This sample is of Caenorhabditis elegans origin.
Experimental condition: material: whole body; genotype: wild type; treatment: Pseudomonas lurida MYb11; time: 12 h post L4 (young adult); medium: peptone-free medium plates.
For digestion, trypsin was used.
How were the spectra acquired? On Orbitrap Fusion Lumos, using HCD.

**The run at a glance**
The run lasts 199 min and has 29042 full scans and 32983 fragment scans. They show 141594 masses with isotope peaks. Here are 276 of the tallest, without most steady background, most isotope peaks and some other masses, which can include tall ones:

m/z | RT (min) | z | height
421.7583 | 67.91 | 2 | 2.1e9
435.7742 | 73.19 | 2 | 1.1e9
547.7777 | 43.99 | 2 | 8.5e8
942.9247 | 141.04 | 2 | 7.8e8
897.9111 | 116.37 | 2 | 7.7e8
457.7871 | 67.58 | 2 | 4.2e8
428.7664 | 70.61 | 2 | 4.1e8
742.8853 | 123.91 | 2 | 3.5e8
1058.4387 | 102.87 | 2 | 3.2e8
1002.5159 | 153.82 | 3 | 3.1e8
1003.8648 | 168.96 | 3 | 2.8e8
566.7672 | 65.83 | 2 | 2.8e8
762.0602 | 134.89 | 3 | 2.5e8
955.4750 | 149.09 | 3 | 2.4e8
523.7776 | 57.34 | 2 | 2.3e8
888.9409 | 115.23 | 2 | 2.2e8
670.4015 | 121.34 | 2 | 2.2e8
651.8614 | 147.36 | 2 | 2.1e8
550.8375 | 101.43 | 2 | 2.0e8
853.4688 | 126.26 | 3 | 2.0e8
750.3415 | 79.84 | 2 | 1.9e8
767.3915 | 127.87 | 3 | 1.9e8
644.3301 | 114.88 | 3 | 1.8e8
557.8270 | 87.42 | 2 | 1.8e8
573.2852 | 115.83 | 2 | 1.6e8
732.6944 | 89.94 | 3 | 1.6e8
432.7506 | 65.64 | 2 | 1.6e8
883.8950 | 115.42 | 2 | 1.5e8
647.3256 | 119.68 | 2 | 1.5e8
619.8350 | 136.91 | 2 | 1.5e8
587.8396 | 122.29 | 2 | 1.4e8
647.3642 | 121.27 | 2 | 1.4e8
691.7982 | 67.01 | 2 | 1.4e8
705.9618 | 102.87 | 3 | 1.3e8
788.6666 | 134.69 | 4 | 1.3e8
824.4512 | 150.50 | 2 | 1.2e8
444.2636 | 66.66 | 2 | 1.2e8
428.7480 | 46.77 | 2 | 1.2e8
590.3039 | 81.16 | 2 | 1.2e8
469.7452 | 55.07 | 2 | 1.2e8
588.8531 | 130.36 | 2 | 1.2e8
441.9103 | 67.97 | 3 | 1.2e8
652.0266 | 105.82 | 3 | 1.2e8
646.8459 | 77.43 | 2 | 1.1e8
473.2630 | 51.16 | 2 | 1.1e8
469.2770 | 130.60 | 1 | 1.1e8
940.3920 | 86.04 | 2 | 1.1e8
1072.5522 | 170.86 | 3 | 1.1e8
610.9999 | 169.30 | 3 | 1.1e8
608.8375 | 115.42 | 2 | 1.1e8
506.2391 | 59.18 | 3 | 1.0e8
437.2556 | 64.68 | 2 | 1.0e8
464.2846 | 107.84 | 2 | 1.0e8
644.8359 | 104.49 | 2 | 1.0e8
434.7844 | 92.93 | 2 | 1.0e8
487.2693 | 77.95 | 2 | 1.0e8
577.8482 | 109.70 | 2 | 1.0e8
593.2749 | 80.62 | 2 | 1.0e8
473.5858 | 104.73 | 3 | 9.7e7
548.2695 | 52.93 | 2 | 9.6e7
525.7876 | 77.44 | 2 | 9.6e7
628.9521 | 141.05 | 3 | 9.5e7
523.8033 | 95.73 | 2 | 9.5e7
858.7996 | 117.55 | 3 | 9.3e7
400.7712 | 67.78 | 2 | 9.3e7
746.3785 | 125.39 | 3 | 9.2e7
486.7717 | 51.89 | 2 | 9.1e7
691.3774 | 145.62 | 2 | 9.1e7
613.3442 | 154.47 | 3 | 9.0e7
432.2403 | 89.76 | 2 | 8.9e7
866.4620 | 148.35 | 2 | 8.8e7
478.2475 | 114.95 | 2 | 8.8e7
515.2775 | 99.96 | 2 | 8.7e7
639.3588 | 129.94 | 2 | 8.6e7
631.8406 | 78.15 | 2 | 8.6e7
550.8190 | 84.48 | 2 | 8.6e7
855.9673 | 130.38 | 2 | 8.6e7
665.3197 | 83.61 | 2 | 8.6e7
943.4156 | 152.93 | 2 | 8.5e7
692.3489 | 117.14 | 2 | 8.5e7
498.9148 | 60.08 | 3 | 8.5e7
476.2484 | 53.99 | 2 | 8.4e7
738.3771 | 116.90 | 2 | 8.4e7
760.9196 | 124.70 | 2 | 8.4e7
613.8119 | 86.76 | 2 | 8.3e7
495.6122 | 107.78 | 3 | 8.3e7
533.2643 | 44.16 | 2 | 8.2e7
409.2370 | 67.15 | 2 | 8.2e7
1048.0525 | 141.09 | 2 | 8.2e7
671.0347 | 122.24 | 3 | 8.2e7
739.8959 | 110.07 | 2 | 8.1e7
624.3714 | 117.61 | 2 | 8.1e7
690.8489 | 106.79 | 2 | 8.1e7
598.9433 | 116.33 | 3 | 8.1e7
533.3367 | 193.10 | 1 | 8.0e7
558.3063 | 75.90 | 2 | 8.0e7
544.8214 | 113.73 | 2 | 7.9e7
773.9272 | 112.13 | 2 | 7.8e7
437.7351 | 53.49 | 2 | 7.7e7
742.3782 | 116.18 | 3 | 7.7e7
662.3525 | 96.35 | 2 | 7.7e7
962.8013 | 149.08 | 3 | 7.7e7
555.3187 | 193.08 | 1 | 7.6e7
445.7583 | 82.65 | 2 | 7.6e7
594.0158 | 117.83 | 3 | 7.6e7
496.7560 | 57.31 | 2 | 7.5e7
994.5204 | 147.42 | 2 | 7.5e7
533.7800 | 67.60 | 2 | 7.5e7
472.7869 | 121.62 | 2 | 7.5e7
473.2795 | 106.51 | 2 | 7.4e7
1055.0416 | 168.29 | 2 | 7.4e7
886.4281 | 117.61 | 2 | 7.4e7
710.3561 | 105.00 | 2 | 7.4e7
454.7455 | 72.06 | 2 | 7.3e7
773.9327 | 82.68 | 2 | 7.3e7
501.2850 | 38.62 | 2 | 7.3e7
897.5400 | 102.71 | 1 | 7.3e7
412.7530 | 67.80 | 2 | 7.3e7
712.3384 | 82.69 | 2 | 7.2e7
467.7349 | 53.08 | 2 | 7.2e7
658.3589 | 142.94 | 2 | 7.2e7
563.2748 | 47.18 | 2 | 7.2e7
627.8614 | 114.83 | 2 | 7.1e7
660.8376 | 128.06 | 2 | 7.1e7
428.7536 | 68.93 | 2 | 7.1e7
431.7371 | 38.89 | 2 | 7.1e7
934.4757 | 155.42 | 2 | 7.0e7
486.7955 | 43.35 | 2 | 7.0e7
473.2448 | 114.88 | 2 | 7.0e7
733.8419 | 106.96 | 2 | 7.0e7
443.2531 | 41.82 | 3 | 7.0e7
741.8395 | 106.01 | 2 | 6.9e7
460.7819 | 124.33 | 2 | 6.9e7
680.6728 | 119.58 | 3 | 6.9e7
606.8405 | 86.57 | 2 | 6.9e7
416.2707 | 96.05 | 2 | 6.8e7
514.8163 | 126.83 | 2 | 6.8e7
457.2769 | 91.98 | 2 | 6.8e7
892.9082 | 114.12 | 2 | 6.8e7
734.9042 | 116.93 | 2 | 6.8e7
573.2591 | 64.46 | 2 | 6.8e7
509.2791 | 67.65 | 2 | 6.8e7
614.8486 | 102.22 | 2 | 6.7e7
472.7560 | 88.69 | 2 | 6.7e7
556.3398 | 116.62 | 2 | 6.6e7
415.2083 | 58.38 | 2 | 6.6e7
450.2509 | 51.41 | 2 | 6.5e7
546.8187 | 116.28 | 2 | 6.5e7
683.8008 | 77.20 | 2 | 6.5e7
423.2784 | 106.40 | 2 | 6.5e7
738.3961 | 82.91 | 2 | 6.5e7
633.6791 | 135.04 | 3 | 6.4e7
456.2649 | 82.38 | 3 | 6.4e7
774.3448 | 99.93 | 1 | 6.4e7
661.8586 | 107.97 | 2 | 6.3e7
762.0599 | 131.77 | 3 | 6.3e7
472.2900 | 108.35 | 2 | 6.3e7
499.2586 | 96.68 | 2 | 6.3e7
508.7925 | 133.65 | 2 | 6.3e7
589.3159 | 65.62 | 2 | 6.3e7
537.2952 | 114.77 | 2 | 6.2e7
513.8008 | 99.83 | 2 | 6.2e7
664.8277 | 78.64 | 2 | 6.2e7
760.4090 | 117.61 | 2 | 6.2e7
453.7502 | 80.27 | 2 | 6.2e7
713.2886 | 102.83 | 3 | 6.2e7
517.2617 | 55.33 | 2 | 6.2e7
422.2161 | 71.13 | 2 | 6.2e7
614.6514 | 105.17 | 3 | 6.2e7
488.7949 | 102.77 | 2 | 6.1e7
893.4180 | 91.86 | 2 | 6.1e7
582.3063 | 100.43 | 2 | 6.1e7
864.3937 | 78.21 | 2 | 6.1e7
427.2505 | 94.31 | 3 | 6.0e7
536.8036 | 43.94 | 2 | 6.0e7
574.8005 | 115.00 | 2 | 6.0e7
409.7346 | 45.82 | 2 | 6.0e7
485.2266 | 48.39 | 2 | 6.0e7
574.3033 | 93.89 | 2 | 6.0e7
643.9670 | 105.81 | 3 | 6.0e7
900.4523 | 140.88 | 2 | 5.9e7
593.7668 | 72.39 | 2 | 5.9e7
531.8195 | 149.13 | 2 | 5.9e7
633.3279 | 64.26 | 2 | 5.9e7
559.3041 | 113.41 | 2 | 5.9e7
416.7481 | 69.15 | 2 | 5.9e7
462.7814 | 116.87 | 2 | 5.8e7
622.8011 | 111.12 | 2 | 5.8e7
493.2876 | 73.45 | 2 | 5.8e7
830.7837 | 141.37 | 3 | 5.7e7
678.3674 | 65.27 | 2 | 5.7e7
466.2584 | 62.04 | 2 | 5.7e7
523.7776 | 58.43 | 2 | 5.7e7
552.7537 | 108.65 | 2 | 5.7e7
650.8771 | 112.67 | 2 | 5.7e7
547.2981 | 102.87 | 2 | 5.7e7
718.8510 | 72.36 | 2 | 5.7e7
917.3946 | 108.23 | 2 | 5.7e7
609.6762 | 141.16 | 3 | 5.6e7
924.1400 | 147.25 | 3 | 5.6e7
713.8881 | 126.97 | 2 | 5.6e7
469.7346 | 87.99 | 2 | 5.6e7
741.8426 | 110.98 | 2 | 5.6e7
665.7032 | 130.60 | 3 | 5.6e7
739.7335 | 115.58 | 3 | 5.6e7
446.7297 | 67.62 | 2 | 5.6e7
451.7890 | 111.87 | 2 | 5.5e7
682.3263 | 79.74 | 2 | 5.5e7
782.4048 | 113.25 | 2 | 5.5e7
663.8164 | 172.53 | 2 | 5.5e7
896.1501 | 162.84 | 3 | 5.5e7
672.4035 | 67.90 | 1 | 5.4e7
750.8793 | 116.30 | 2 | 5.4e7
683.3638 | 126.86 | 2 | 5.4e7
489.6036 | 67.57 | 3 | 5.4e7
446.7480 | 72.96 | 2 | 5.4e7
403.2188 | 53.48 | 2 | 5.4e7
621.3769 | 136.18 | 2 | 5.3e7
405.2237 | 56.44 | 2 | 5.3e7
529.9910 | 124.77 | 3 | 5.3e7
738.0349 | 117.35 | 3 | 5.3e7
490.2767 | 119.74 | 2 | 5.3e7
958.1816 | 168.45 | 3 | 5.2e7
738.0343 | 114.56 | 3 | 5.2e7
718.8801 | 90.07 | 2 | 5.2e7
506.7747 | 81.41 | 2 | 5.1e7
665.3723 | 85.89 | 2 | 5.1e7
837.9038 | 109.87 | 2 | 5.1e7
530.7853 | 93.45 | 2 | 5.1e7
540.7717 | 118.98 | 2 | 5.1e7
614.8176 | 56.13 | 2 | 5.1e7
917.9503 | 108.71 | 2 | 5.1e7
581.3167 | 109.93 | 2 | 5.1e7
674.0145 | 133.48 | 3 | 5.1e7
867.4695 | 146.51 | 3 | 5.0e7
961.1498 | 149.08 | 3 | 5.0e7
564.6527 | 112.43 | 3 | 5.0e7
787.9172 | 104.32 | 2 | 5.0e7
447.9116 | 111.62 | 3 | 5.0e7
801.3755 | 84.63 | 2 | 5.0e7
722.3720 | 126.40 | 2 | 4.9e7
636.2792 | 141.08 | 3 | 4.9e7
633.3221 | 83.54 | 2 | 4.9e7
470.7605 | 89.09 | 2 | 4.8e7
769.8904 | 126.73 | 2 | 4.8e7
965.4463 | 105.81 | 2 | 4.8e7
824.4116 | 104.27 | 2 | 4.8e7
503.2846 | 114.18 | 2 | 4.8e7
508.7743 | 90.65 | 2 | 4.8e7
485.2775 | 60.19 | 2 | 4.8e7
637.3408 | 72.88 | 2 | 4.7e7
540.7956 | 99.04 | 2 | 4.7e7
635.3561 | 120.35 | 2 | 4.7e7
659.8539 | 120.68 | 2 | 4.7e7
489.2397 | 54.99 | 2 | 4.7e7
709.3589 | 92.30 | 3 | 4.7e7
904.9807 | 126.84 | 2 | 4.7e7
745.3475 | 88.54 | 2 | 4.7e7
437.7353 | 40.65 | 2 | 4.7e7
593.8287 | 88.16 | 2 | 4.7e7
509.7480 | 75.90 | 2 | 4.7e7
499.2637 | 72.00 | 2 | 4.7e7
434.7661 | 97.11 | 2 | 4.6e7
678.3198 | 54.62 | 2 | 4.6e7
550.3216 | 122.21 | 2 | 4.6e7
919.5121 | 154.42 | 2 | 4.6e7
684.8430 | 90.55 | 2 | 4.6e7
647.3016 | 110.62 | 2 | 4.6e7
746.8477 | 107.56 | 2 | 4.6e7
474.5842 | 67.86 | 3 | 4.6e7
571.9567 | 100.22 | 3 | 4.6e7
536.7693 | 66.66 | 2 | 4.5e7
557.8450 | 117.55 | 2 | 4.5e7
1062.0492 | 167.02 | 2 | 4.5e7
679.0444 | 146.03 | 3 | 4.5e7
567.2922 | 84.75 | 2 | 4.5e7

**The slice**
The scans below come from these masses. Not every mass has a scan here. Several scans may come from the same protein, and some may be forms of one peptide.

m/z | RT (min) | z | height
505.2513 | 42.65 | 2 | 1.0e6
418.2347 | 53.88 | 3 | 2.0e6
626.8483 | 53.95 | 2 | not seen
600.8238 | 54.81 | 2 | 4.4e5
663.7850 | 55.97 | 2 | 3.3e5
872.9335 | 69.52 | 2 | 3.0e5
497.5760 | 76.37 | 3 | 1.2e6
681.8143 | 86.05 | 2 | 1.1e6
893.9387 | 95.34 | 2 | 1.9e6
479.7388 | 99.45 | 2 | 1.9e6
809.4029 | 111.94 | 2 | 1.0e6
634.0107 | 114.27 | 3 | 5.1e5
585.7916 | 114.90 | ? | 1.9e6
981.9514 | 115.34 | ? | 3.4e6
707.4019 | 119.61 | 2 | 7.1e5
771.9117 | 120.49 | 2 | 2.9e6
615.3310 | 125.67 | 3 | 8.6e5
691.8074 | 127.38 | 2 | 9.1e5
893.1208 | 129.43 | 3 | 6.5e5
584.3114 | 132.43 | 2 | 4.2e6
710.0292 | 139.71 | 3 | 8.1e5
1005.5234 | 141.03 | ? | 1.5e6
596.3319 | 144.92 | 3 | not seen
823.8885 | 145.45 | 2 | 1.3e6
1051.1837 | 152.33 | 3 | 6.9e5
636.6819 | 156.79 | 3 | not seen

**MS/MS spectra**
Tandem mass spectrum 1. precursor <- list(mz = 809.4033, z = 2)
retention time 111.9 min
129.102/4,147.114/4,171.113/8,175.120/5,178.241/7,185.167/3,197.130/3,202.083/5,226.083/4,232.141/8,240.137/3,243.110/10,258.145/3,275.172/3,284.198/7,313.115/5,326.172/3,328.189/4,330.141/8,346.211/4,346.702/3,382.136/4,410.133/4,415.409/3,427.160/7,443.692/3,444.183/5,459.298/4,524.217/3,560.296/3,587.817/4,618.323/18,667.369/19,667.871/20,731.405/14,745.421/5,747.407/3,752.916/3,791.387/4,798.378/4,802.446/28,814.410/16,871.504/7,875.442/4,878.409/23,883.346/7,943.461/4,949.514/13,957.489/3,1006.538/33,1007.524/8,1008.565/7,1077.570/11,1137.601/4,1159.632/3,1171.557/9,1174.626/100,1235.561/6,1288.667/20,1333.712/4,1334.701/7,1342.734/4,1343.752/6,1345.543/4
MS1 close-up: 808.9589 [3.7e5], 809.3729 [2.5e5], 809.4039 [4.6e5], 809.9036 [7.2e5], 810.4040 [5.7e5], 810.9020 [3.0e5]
Proposed peptides: {"SNQNPAGFALGSIEGR": "99%"}
Peaks accounted for: 175.120 [y1]; 232.141 [y2]; 618.323 [y6]; 731.405 [y7]; 802.446 [y8]; 949.514 [y9]; 1006.538 [y10]; 1077.570 [y11]; 1174.626 [y12]; 587.817 [y12^2]; 1288.667 [y13]; 202.083 [b2]; 330.141 [b3]; 444.183 [b4]; 313.115 [b3-NH3]; 427.160 [b4-NH3]; 524.217 [b5-NH3]; 171.113 [int. LG]; 240.137 [int. LGS-H2O]; 243.110 [int. NQ]; 258.145 [int. LGS]

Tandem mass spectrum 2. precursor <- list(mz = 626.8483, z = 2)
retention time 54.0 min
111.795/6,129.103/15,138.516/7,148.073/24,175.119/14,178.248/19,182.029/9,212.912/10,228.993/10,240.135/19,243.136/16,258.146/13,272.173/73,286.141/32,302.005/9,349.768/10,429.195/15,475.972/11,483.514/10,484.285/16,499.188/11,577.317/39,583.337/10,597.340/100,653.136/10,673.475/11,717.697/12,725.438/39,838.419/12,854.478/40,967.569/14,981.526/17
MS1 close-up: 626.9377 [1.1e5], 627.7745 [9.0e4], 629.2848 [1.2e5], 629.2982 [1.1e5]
Proposed peptides: {"VGELEKPVEPR": "99%"}
Peaks accounted for: 175.119 [y1]; 272.173 [y2]; 597.340 [y5]; 725.438 [y6]; 854.478 [y7]; 967.569 [y8]; 484.285 [y8^2]; 577.317 [y10^2]; 286.141 [b3]; 981.526 [b9]; 129.103 [a2]; 258.146 [a3]; 243.136 [int. EL]

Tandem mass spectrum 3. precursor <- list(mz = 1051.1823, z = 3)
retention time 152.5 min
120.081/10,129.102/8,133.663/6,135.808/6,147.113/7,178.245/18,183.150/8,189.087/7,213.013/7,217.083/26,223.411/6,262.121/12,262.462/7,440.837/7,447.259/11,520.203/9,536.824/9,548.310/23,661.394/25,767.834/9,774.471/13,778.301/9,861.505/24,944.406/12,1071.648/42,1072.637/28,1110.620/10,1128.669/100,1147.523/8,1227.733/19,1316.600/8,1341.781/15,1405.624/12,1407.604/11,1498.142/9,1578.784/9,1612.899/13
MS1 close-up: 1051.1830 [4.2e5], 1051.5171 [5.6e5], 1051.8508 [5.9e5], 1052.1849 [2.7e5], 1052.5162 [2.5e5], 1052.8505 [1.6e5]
Proposed peptides: {"SEMTAEELAAKEDEEFNVGPLSILTNSVK": "99%"}
Peaks accounted for: 147.113 [y1]; 447.259 [y4]; 548.310 [y5]; 661.394 [y6]; 774.471 [y7]; 861.505 [y8]; 1071.648 [y10]; 1128.669 [y11]; 1227.733 [y12]; 1341.781 [y13]; 217.083 [b2]; 520.203 [b5]; 778.301 [b7]; 1405.624 [b13]; 767.834 [b14^2]; 129.102 [y1-H2O]; 944.406 [b9-H2O]; 189.087 [a2]; 262.121 [int. FN]; 120.081 [immonium F]

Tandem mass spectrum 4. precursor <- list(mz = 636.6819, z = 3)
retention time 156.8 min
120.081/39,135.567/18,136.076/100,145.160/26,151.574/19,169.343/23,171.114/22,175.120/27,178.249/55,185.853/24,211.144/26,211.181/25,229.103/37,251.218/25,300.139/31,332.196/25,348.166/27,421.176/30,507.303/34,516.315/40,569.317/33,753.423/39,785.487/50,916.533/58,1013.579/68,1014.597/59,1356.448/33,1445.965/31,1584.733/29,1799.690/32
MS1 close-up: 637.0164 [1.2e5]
Proposed peptides: {"VYAADVLYPMAVVALANK": "90%"}
Peaks accounted for: 332.196 [y3]; 516.315 [y5]; 785.487 [y8]; 916.533 [y9]; 1013.579 [y10]; 507.303 [y10^2]; 300.139 [int. PMA]; 421.176 [int. YAAD]; 569.317 [int. PMAVVA]; 136.076 [immonium Y]

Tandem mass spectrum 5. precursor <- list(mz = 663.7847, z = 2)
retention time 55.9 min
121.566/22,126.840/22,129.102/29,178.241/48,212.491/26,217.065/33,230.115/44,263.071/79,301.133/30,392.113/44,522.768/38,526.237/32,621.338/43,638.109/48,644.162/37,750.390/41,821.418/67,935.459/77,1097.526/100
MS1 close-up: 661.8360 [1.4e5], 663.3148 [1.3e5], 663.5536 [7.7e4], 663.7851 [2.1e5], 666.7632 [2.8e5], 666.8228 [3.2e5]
Proposed peptides: {"M(ox)DENAENFNVK": "99%"}
Peaks accounted for: 621.338 [y5]; 821.418 [y7]; 935.459 [y8]; 263.071 [b2]; 392.113 [b3]; 129.102 [y1-H2O]

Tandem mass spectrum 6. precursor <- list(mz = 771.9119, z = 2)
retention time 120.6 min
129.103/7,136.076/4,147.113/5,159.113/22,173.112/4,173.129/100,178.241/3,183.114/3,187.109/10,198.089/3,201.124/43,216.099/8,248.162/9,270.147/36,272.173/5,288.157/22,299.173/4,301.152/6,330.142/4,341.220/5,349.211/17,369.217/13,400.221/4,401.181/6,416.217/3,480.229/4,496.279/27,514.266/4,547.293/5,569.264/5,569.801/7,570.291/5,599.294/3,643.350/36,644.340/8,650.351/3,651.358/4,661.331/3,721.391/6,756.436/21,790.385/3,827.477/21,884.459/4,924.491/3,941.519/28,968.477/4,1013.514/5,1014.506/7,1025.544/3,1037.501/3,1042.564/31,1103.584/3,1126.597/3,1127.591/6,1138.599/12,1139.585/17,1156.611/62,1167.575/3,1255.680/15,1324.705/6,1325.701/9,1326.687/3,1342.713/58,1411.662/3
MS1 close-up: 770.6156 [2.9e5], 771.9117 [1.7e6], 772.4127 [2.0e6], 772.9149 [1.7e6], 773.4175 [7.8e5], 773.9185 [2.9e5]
Proposed peptides: {"TVSVNTNALFFTTK": "99%"}
Peaks accounted for: 147.113 [y1]; 248.162 [y2]; 349.211 [y3]; 496.279 [y4]; 643.350 [y5]; 756.436 [y6]; 827.477 [y7]; 941.519 [y8]; 1042.564 [y9]; 1156.611 [y10]; 1255.680 [y11]; 1342.713 [y12]; 721.391 [y13^2]; 201.124 [b2]; 288.157 [b3]; 129.103 [y1-H2O]; 924.491 [y8-NH3]; 1025.544 [y9-NH3]; 1138.599 [y10-H2O]; 1139.585 [y10-NH3]; 569.801 [y10-H2O^2]; 570.291 [y10-NH3^2]; 1324.705 [y12-H2O]; 1325.701 [y12-NH3]; 183.114 [b2-H2O]; 270.147 [b3-H2O]; 369.217 [b4-H2O]; 173.129 [a2]; 159.113 [int. VS-CO]; 187.109 [int. VS]; 198.089 [int. NT-H2O]; 216.099 [int. NT]; 299.173 [int. NAL]; 301.152 [int. SVN]; 330.142 [int. NTN]; 400.221 [int. VSVN]; 401.181 [int. NTNA]

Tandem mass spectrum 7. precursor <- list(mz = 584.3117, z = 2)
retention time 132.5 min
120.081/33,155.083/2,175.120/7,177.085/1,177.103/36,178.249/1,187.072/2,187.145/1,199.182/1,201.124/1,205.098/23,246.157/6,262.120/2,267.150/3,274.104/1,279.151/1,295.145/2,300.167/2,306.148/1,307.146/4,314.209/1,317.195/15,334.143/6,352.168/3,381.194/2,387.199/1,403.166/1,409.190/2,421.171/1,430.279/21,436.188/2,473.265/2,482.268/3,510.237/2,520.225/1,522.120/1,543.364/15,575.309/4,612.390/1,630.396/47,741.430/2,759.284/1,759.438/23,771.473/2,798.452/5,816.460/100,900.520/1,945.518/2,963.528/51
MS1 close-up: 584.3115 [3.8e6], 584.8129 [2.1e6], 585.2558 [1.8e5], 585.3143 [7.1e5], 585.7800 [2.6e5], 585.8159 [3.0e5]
Proposed peptides: {"GFFGESLLAAR": "99%"}
Peaks accounted for: 175.120 [y1]; 246.157 [y2]; 317.195 [y3]; 430.279 [y4]; 543.364 [y5]; 630.396 [y6]; 759.438 [y7]; 816.460 [y8]; 963.528 [y9]; 482.268 [y9^2]; 205.098 [b2]; 352.168 [b3]; 409.190 [b4]; 300.167 [y3-NH3]; 612.390 [y6-H2O]; 741.430 [y7-H2O]; 798.452 [y8-H2O]; 945.518 [y9-H2O]; 473.265 [y9-H2O^2]; 520.225 [b5-H2O]; 177.103 [a2]; 381.194 [a4]; 575.309 [precursor-H2O^2]; 187.072 [int. GE]; 201.124 [int. SL]; 267.150 [int. FF-CO]; 274.104 [int. GES]; 295.145 [int. FF]; 314.209 [int. SLL]; 334.143 [int. FGE]; 421.171 [int. FGES]; 120.081 [immonium F]

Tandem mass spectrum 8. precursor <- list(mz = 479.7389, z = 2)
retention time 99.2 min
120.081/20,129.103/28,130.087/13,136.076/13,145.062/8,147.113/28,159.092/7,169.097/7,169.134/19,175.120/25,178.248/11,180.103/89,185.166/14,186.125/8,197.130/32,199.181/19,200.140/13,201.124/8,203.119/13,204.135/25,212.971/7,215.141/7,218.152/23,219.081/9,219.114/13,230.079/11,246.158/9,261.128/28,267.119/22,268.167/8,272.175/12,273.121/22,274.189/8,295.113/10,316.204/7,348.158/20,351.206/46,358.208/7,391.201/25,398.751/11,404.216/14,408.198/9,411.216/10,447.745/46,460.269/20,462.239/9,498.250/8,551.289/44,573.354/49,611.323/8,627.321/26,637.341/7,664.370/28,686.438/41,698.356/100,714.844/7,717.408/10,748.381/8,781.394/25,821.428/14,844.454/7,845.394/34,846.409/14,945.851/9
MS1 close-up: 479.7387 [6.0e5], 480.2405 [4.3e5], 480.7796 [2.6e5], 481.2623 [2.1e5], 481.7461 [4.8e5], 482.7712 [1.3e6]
Proposed peptides: {"LM(ox)AFEFGK": "99%"}
Peaks accounted for: 147.113 [y1]; 204.135 [y2]; 351.206 [y3]; 627.321 [y5]; 698.356 [y6]; 845.394 [y7]; 261.128 [b2]; 129.103 [y1-H2O]; 130.087 [y1-NH3]; 186.125 [y2-H2O]; 462.239 [y4-H2O]; 781.394 [y7-CH4SO]; 197.130 [b2-CH4SO]; 268.167 [b3-CH4SO]; 447.745 [precursor-CH4SO^2]; 348.158 [int. AFE]; 120.081 [immonium F]

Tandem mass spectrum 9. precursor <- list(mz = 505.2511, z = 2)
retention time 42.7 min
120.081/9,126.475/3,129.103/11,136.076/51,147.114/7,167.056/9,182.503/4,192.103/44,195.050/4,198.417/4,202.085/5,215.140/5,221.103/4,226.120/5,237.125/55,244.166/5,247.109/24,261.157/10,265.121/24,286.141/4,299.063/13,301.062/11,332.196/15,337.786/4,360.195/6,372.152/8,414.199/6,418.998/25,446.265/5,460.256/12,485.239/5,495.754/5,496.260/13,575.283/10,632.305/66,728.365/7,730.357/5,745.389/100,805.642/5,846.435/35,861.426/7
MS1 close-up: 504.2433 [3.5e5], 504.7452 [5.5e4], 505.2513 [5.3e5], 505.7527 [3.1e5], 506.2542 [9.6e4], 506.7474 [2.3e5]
Proposed peptides: {"YTLGDQANK": "99%"}
Peaks accounted for: 147.114 [y1]; 261.157 [y2]; 332.196 [y3]; 460.256 [y4]; 575.283 [y5]; 632.305 [y6]; 745.389 [y7]; 846.435 [y8]; 265.121 [b2]; 129.103 [y1-H2O]; 728.365 [y7-NH3]; 247.109 [b2-H2O]; 360.195 [b3-H2O]; 237.125 [a2]; 215.140 [int. TL]; 286.141 [int. LGD]; 372.152 [int. GDQA]; 414.199 [int. LGDQ]; 136.076 [immonium Y]

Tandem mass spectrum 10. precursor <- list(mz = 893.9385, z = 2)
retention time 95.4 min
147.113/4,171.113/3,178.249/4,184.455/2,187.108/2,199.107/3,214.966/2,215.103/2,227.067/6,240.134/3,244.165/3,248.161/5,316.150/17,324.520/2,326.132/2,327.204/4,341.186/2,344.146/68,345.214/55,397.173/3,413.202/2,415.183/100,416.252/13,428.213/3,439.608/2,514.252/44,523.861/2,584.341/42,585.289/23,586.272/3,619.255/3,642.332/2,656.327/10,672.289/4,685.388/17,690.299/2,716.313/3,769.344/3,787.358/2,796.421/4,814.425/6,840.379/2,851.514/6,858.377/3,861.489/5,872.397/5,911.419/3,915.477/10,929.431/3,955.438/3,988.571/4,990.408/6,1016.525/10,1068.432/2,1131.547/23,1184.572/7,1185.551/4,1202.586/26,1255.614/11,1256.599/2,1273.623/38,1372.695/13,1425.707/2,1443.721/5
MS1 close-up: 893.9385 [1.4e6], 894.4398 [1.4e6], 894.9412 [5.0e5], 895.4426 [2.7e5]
Proposed peptides: {"(ac)-SDVAVAADTTETPAAPTK": "99%"}
Peaks accounted for: 147.113 [y1]; 248.161 [y2]; 345.214 [y3]; 416.252 [y4]; 584.341 [y6]; 685.388 [y7]; 814.425 [y8]; 915.477 [y9]; 1016.525 [y10]; 1131.547 [y11]; 1202.586 [y12]; 1273.623 [y13]; 1372.695 [y14]; 1443.721 [y15]; 344.146 [b3]; 415.183 [b4]; 514.252 [b5]; 585.289 [b6]; 656.327 [b7]; 872.397 [b9]; 327.204 [y3-H2O]; 796.421 [y8-H2O]; 1184.572 [y12-H2O]; 1185.551 [y12-NH3]; 1255.614 [y13-H2O]; 1256.599 [y13-NH3]; 1425.707 [y15-H2O]; 227.067 [b2-H2O]; 326.132 [b3-H2O]; 397.173 [b4-H2O]; 955.438 [b10-H2O]; 316.150 [a3]; 171.113 [int. VA]; 187.108 [int. DV-CO]; 199.107 [int. TP]; 215.103 [int. DV]; 240.134 [int. PAA]

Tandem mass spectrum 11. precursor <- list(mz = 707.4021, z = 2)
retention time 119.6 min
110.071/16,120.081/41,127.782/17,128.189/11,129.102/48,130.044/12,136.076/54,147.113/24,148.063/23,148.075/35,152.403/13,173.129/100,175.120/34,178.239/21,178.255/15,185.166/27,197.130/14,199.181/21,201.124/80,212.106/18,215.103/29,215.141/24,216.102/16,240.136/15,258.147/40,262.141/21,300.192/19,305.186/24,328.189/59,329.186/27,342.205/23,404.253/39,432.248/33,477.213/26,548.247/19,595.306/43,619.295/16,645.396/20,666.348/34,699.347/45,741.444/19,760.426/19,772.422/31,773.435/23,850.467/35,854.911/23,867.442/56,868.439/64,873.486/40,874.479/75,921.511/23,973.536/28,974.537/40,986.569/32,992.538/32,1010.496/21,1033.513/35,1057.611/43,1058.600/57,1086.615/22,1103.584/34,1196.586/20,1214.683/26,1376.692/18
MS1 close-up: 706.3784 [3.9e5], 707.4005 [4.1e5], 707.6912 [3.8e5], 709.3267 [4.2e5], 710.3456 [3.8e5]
Proposed peptides: {"VDILVNN(deam)AGIVTGK": "95%"}
Peaks accounted for: 147.113 [y1]; 305.186 [y3]; 404.253 [y4]; 645.396 [y7]; 760.426 [y8]; 874.479 [y9]; 973.536 [y10]; 1086.615 [y11]; 215.103 [b2]; 328.189 [b3]; 129.102 [y1-H2O]; 992.538 [b10-H2O]; 300.192 [a3]

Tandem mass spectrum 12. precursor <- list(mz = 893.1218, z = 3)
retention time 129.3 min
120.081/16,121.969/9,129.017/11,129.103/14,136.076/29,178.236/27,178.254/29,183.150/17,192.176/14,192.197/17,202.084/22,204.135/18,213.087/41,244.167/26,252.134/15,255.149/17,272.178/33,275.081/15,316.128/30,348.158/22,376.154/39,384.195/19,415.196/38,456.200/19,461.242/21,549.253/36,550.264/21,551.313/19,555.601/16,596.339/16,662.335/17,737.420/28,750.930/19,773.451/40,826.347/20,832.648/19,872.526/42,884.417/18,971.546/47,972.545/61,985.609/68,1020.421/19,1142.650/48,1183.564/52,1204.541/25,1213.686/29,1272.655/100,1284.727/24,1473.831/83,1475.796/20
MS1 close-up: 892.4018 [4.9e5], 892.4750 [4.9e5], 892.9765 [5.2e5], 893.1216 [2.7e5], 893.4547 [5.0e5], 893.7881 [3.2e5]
Proposed peptides: {"WLNC(cam)GQTC(cam)LAPDYILVNSTVKPK": "90%"}
Peaks accounted for: 244.167 [y2]; 773.451 [y7]; 872.526 [y8]; 985.609 [y9]; 1473.831 [y13]; 737.420 [y13^2]; 1020.421 [b8]; 1204.541 [b10]; 129.103 [y1-H2O]; 272.178 [a2]; 376.154 [int. PDY]; 136.076 [immonium Y]

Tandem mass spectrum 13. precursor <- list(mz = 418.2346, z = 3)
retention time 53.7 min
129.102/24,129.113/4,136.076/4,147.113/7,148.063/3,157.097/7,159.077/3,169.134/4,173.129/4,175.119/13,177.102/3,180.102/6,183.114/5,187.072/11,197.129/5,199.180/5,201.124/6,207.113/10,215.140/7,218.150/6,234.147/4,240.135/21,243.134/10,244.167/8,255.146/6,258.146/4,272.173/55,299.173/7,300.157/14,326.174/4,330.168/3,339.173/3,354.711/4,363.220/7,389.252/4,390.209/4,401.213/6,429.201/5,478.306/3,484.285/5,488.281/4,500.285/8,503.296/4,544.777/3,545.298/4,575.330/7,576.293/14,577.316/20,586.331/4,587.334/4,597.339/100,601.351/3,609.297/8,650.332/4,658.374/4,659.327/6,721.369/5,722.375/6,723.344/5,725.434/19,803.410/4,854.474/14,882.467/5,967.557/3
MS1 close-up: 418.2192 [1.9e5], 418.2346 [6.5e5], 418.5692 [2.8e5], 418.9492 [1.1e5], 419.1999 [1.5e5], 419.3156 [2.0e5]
Same neutral mass as scan 2, at another charge and at about the same time. Shared peaks include scan 2's y1, y2, y5, y6, y7, y8, y8^2 and y10^2.
Proposed peptides: {"VGELEKPVEPR": "99%"}
Peaks accounted for: 175.119 [y1]; 272.173 [y2]; 401.213 [y3]; 500.285 [y4]; 597.339 [y5]; 299.173 [y5^2]; 725.434 [y6]; 363.220 [y6^2]; 854.474 [y7]; 967.557 [y8]; 484.285 [y8^2]; 577.316 [y10^2]; 157.097 [b2]; 255.146 [y2-NH3]; 354.711 [y6-NH3^2]; 129.102 [a2]; 258.146 [a3]; 159.077 [int. GE-CO]; 169.134 [int. PV-CO]; 187.072 [int. GE]; 197.129 [int. PV]; 215.140 [int. EL-CO]; 243.134 [int. EL]; 300.157 [int. GEL]; 326.174 [int. PVE]; 429.201 [int. GELE]; 129.113 [immonium R]

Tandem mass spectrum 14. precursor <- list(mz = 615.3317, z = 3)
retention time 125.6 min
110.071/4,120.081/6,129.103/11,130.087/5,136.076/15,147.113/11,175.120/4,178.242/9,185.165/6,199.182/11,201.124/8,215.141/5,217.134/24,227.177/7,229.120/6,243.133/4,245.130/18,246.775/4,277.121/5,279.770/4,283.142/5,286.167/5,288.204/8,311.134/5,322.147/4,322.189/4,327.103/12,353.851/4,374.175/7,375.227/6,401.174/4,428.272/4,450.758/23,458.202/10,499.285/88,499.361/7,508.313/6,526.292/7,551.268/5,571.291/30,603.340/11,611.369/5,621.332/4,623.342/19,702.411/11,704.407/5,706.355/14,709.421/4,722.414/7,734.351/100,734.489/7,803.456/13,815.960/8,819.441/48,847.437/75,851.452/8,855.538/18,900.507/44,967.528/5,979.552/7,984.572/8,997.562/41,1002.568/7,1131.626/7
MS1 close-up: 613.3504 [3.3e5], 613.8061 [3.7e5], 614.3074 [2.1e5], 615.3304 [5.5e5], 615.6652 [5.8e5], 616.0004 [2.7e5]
Proposed peptides: {"DRADLYIPPTVLDVEK": "99%"}
Peaks accounted for: 147.113 [y1]; 375.227 [y3]; 603.340 [y5]; 702.411 [y6]; 803.456 [y7]; 900.507 [y8]; 450.758 [y8^2]; 997.562 [y9]; 499.285 [y9^2]; 458.202 [b4]; 571.291 [b5]; 734.351 [b6]; 847.437 [b7]; 621.332 [b11^2]; 129.103 [y1-H2O]; 130.087 [y1-NH3]; 979.552 [y9-H2O]; 706.355 [a6]; 819.441 [a7]; 201.124 [int. TV]; 229.120 [int. DL]; 508.313 [int. PPTVL]; 526.292 [int. PTVLD]; 623.342 [int. PPTVLD]; 136.076 [immonium Y]

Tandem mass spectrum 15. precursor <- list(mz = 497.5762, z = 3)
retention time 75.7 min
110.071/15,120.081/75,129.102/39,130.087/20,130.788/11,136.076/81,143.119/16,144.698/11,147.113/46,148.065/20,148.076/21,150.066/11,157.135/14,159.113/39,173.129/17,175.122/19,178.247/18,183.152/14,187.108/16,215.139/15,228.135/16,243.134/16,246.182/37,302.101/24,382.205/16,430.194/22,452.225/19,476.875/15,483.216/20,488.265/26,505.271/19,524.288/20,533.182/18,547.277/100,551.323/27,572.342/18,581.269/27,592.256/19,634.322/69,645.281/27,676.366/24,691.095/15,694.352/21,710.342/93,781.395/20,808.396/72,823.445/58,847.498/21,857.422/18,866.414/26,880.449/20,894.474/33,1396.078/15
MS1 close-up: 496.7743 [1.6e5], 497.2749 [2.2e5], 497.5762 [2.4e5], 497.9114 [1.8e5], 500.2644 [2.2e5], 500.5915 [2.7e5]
Proposed peptides: {"KYVNEFYGEDVK": "99%"}
Peaks accounted for: 147.113 [y1]; 246.182 [y2]; 547.277 [y5]; 710.342 [y6]; 505.271 [b4]; 634.322 [b5]; 781.395 [b6]; 129.102 [y1-H2O]; 130.087 [y1-NH3]; 302.101 [int. GED]; 120.081 [immonium F]; 136.076 [immonium Y]

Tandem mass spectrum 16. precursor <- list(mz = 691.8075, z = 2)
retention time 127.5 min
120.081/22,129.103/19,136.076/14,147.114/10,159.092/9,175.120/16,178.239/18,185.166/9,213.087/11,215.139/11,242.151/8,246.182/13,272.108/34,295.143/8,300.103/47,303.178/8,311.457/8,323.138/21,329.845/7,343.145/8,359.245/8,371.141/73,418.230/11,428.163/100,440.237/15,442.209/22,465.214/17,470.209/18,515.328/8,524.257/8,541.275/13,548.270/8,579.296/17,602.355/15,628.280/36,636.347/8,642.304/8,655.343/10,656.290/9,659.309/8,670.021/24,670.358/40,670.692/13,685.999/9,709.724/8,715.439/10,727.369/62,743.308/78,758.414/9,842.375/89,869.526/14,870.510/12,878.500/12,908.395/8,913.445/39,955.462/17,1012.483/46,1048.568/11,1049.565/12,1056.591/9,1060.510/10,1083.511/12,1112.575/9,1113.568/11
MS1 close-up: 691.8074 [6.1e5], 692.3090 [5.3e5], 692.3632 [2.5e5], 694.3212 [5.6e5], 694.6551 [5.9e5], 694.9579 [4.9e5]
Proposed peptides: {"C(pyrocam)GVAGLVDYC(cam)ASK": "70%", "other": "30%"}
Peaks accounted for: 147.114 [y1]; 465.214 [y4]; 628.280 [y5]; 743.308 [y6]; 842.375 [y7]; 955.462 [y8]; 1012.483 [y9]; 1083.511 [y10]; 300.103 [b3]; 371.141 [b4]; 428.163 [b5]; 129.103 [y1-H2O]; 272.108 [a3]; 343.145 [a4]; 242.151 [int. AGL]; 136.076 [immonium Y]

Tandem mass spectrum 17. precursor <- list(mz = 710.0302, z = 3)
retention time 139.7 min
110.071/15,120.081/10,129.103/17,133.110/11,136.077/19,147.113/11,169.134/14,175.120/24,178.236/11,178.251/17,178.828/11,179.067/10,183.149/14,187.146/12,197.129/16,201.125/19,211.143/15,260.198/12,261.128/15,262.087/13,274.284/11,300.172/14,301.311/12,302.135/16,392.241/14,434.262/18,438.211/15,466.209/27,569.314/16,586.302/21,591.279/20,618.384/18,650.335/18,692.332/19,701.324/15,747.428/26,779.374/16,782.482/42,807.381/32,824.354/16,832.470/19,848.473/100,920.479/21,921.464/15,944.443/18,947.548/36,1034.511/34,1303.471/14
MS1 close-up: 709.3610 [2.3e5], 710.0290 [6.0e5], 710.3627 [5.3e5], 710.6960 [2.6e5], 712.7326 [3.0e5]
Proposed peptides: {"ADAAHPPFINM(ox)VTEAISSIK": "99%"}
Peaks accounted for: 147.113 [y1]; 260.198 [y2]; 434.262 [y4]; 618.384 [y6]; 747.428 [y7]; 848.473 [y8]; 947.548 [y9]; 466.209 [b5]; 807.381 [b8]; 1034.511 [b10]; 591.279 [b11^2]; 129.103 [y1-H2O]; 438.211 [a5]; 201.125 [int. VT]; 262.087 [int. NM(ox)]; 302.135 [int. TEA]; 569.314 [int. PPFIN]; 110.071 [immonium H]; 120.081 [immonium F]

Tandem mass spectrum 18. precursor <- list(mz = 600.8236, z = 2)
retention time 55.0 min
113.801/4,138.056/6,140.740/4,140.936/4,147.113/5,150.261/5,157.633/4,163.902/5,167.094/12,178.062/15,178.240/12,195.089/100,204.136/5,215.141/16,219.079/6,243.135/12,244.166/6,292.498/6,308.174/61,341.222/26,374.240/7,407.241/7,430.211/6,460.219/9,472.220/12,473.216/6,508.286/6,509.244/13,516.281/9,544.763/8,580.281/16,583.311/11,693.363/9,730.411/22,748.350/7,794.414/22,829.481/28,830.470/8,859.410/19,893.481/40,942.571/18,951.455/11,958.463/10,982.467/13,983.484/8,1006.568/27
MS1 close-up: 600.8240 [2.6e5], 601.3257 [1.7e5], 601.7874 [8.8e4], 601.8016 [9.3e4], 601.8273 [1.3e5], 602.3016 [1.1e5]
Proposed peptides: {"GHIVTIASM(ox)AGK": "80%", "GHLVTIASM(ox)AGK": "20%"}
Fragments explained for the leading candidate: 147.113 [y1]; 204.136 [y2]; 509.244 [y5]; 580.281 [y6]; 693.363 [y7]; 794.414 [y8]; 893.481 [y9]; 1006.568 [y10]; 195.089 [b2]; 308.174 [b3]; 407.241 [b4]; 508.286 [b5]; 516.281 [y6-CH4SO]; 730.411 [y8-CH4SO]; 829.481 [y9-CH4SO]; 942.571 [y10-CH4SO]; 167.094 [a2]; 215.141 [int. TI]; 219.079 [int. M(ox)A]

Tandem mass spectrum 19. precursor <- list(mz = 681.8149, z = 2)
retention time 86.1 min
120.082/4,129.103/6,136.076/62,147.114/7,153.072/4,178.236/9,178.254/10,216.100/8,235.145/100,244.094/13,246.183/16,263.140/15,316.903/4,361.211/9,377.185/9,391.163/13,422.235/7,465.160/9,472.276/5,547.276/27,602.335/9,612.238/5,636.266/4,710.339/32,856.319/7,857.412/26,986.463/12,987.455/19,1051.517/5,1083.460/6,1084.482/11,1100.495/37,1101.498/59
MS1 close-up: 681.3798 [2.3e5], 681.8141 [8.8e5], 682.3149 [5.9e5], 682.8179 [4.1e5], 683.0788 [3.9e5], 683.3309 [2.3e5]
Against scan 15, this peptide measures about 128.09 Da lighter. The peaks in common include that scan's y1, y2, y5 and y6. Moved by the same mass: scan 15's b4 to 377.185 (b3 here).
Proposed peptides: {"YVNEFYGEDVK": "99%"}
Peaks accounted for: 147.114 [y1]; 246.183 [y2]; 361.211 [y3]; 547.276 [y5]; 710.339 [y6]; 857.412 [y7]; 1100.495 [y9]; 263.140 [b2]; 377.185 [b3]; 129.103 [y1-H2O]; 1083.460 [y9-NH3]; 636.266 [b5-NH3]; 235.145 [a2]; 216.100 [int. NE-CO]; 244.094 [int. NE]; 391.163 [int. NEF]; 120.082 [immonium F]; 136.076 [immonium Y]

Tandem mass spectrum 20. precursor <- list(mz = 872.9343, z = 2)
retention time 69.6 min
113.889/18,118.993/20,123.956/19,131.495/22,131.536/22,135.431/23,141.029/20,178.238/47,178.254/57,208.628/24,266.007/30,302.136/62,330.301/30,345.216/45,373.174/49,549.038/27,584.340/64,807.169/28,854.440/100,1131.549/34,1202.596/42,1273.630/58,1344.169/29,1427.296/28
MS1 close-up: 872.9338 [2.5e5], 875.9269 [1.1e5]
Against scan 10, the neutral mass is about 42.01 Da lighter. Recurring here: that scan's y3, y6, y11, y12 and y13. Shifted by that mass: that scan's b3 to 302.136, b4 to 373.174.
Proposed peptides: {"SDVAVAADTTETPAAPTK": "90%"}
Peaks accounted for: 345.216 [y3]; 584.340 [y6]; 1131.549 [y11]; 1202.596 [y12]; 1273.630 [y13]; 302.136 [b3]; 373.174 [b4]

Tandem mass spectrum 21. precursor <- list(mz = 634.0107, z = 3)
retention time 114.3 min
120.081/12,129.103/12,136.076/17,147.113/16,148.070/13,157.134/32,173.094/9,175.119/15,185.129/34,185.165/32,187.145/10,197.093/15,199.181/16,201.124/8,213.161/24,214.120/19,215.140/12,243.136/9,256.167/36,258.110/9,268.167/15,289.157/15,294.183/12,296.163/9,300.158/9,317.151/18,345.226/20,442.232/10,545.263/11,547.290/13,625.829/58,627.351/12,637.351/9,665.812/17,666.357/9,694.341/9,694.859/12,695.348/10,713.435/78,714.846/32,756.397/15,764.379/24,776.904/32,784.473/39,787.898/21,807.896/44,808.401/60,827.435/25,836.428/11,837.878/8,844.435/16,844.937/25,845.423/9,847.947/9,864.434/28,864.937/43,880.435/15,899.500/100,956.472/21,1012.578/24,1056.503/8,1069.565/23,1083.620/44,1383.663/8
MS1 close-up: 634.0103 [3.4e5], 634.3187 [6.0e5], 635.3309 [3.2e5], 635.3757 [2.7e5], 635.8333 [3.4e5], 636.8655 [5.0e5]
Proposed peptides: {"LVLWDINEQGNKETLK": "90%"}
Peaks accounted for: 147.113 [y1]; 637.351 [y11^2]; 694.859 [y12^2]; 787.898 [y13^2]; 844.435 [y14^2]; 213.161 [b2]; 627.351 [b5]; 129.103 [y1-H2O]; 899.500 [y8-H2O]; 185.165 [a2]; 844.937 [y14^2 M+1]

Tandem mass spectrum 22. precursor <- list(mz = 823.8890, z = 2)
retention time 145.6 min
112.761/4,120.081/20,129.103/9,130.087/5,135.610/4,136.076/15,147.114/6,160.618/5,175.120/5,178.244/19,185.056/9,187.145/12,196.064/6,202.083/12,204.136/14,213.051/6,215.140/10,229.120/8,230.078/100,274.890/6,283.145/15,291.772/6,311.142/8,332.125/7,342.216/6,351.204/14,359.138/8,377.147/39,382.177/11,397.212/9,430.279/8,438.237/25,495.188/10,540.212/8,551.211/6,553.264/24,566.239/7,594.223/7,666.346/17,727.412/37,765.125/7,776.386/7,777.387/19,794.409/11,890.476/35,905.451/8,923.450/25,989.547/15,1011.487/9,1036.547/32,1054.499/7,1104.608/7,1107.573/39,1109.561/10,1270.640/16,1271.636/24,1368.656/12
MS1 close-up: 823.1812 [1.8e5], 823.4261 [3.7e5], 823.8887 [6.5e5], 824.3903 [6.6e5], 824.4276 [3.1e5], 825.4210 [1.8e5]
Proposed peptides: {"DNFYALEQLDSFGK": "99%"}
Peaks accounted for: 147.114 [y1]; 204.136 [y2]; 351.204 [y3]; 438.237 [y4]; 553.264 [y5]; 666.346 [y6]; 794.409 [y7]; 923.450 [y8]; 1107.573 [y10]; 1270.640 [y11]; 230.078 [b2]; 377.147 [b3]; 540.212 [b4]; 129.103 [y1-H2O]; 130.087 [y1-NH3]; 777.387 [y7-NH3]; 213.051 [b2-NH3]; 359.138 [b3-H2O]; 594.223 [b5-NH3]; 202.083 [a2]; 229.120 [int. LD]; 283.145 [int. FY-CO]; 311.142 [int. FY]; 382.177 [int. FYA]; 120.081 [immonium F]; 136.076 [immonium Y]; 1271.636 [y11 M+1]

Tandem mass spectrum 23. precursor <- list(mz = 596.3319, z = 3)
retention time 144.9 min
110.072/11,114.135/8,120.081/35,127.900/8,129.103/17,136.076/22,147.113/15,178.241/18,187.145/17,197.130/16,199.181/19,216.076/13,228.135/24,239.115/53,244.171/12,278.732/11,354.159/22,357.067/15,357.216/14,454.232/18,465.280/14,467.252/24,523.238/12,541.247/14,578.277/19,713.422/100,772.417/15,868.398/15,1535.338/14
Proposed peptides: none found

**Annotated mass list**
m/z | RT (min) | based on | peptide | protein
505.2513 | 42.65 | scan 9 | YTLGDQANK | hil-4
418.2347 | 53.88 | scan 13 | VGELEKPVEPR | oac-20
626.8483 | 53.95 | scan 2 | VGELEKPVEPR | oac-20
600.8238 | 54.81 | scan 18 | GHIVTIASM(ox)AGK (I or L uncertain) | dhs-3
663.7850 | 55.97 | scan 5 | M(ox)DENAENFNVK | oac-20
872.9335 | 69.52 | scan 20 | SDVAVAADTTETPAAPTK | hil-4
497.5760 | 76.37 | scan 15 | KYVNEFYGEDVK | alh-4
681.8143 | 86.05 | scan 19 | YVNEFYGEDVK | alh-4
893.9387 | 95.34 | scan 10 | (ac)-SDVAVAADTTETPAAPTK | hil-4
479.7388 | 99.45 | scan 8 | LM(ox)AFEFGK | dhs-3
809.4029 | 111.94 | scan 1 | SNQNPAGFALGSIEGR | rae-1
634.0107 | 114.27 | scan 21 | LVLWDINEQGNKETLK | dhs-3
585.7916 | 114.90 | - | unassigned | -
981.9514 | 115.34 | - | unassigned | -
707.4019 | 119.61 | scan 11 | VDILVNN(deam)AGIVTGK | dhs-3
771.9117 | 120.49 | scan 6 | TVSVNTNALFFTTK | dhs-3
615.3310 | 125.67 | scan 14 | DRADLYIPPTVLDVEK | alh-4
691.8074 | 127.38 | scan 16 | C(pyrocam)GVAGLVDYC(cam)ASK (uncertain) | dhs-3, if the peptide is right
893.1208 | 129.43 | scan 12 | WLNC(cam)GQTC(cam)LAPDYILVNSTVKPK | alh-4
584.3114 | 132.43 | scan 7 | GFFGESLLAAR | alh-4
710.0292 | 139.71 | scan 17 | ADAAHPPFINM(ox)VTEAISSIK | hil-4
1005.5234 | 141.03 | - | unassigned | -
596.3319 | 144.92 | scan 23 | unassigned | -
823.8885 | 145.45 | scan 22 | DNFYALEQLDSFGK | oac-20
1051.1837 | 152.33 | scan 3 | SEMTAEELAAKEDEEFNVGPLSILTNSVK | snr-4
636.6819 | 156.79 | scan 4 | VYAADVLYPMAVVALANK | rae-1

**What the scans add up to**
- Scans 1 and 4: 2 peptides of mRNA export factor rae-1 (rae-1, Q93454). These scans cover residues 179-196 and 231-246 of its 373 residues.
- Scans 2, 5, 13 and 22: 3 peptides of Nose resistant-to-fluoxetine protein N-terminal domain-containing protein (oac-20, O45470). These scans cover residues 79-92, 687-697 and 708-718 of its 719 residues.
- Scans 6, 8, 11, 18 and 21: 5 peptides of Protein dhs-3 (dhs-3, A5JYX5). These scans cover residues 56-63, 68-83, 119-132, 145-158 and 170-181 of its 309 residues. Scan 16 may belong here too.
- Scans 7, 12, 14, 15 and 19: 5 peptides of Aldehyde dehydrogenase (alh-4, A0A486WWU7). These scans cover residues 236-258, 265-276, 311-326 and 432-442 of its 495 residues.
- Scans 9, 10, 17 and 20: 3 peptides of Histone H1.4 (hil-4, O17536). These scans cover residues 2-19, 48-67 and 85-93 of its 253 residues.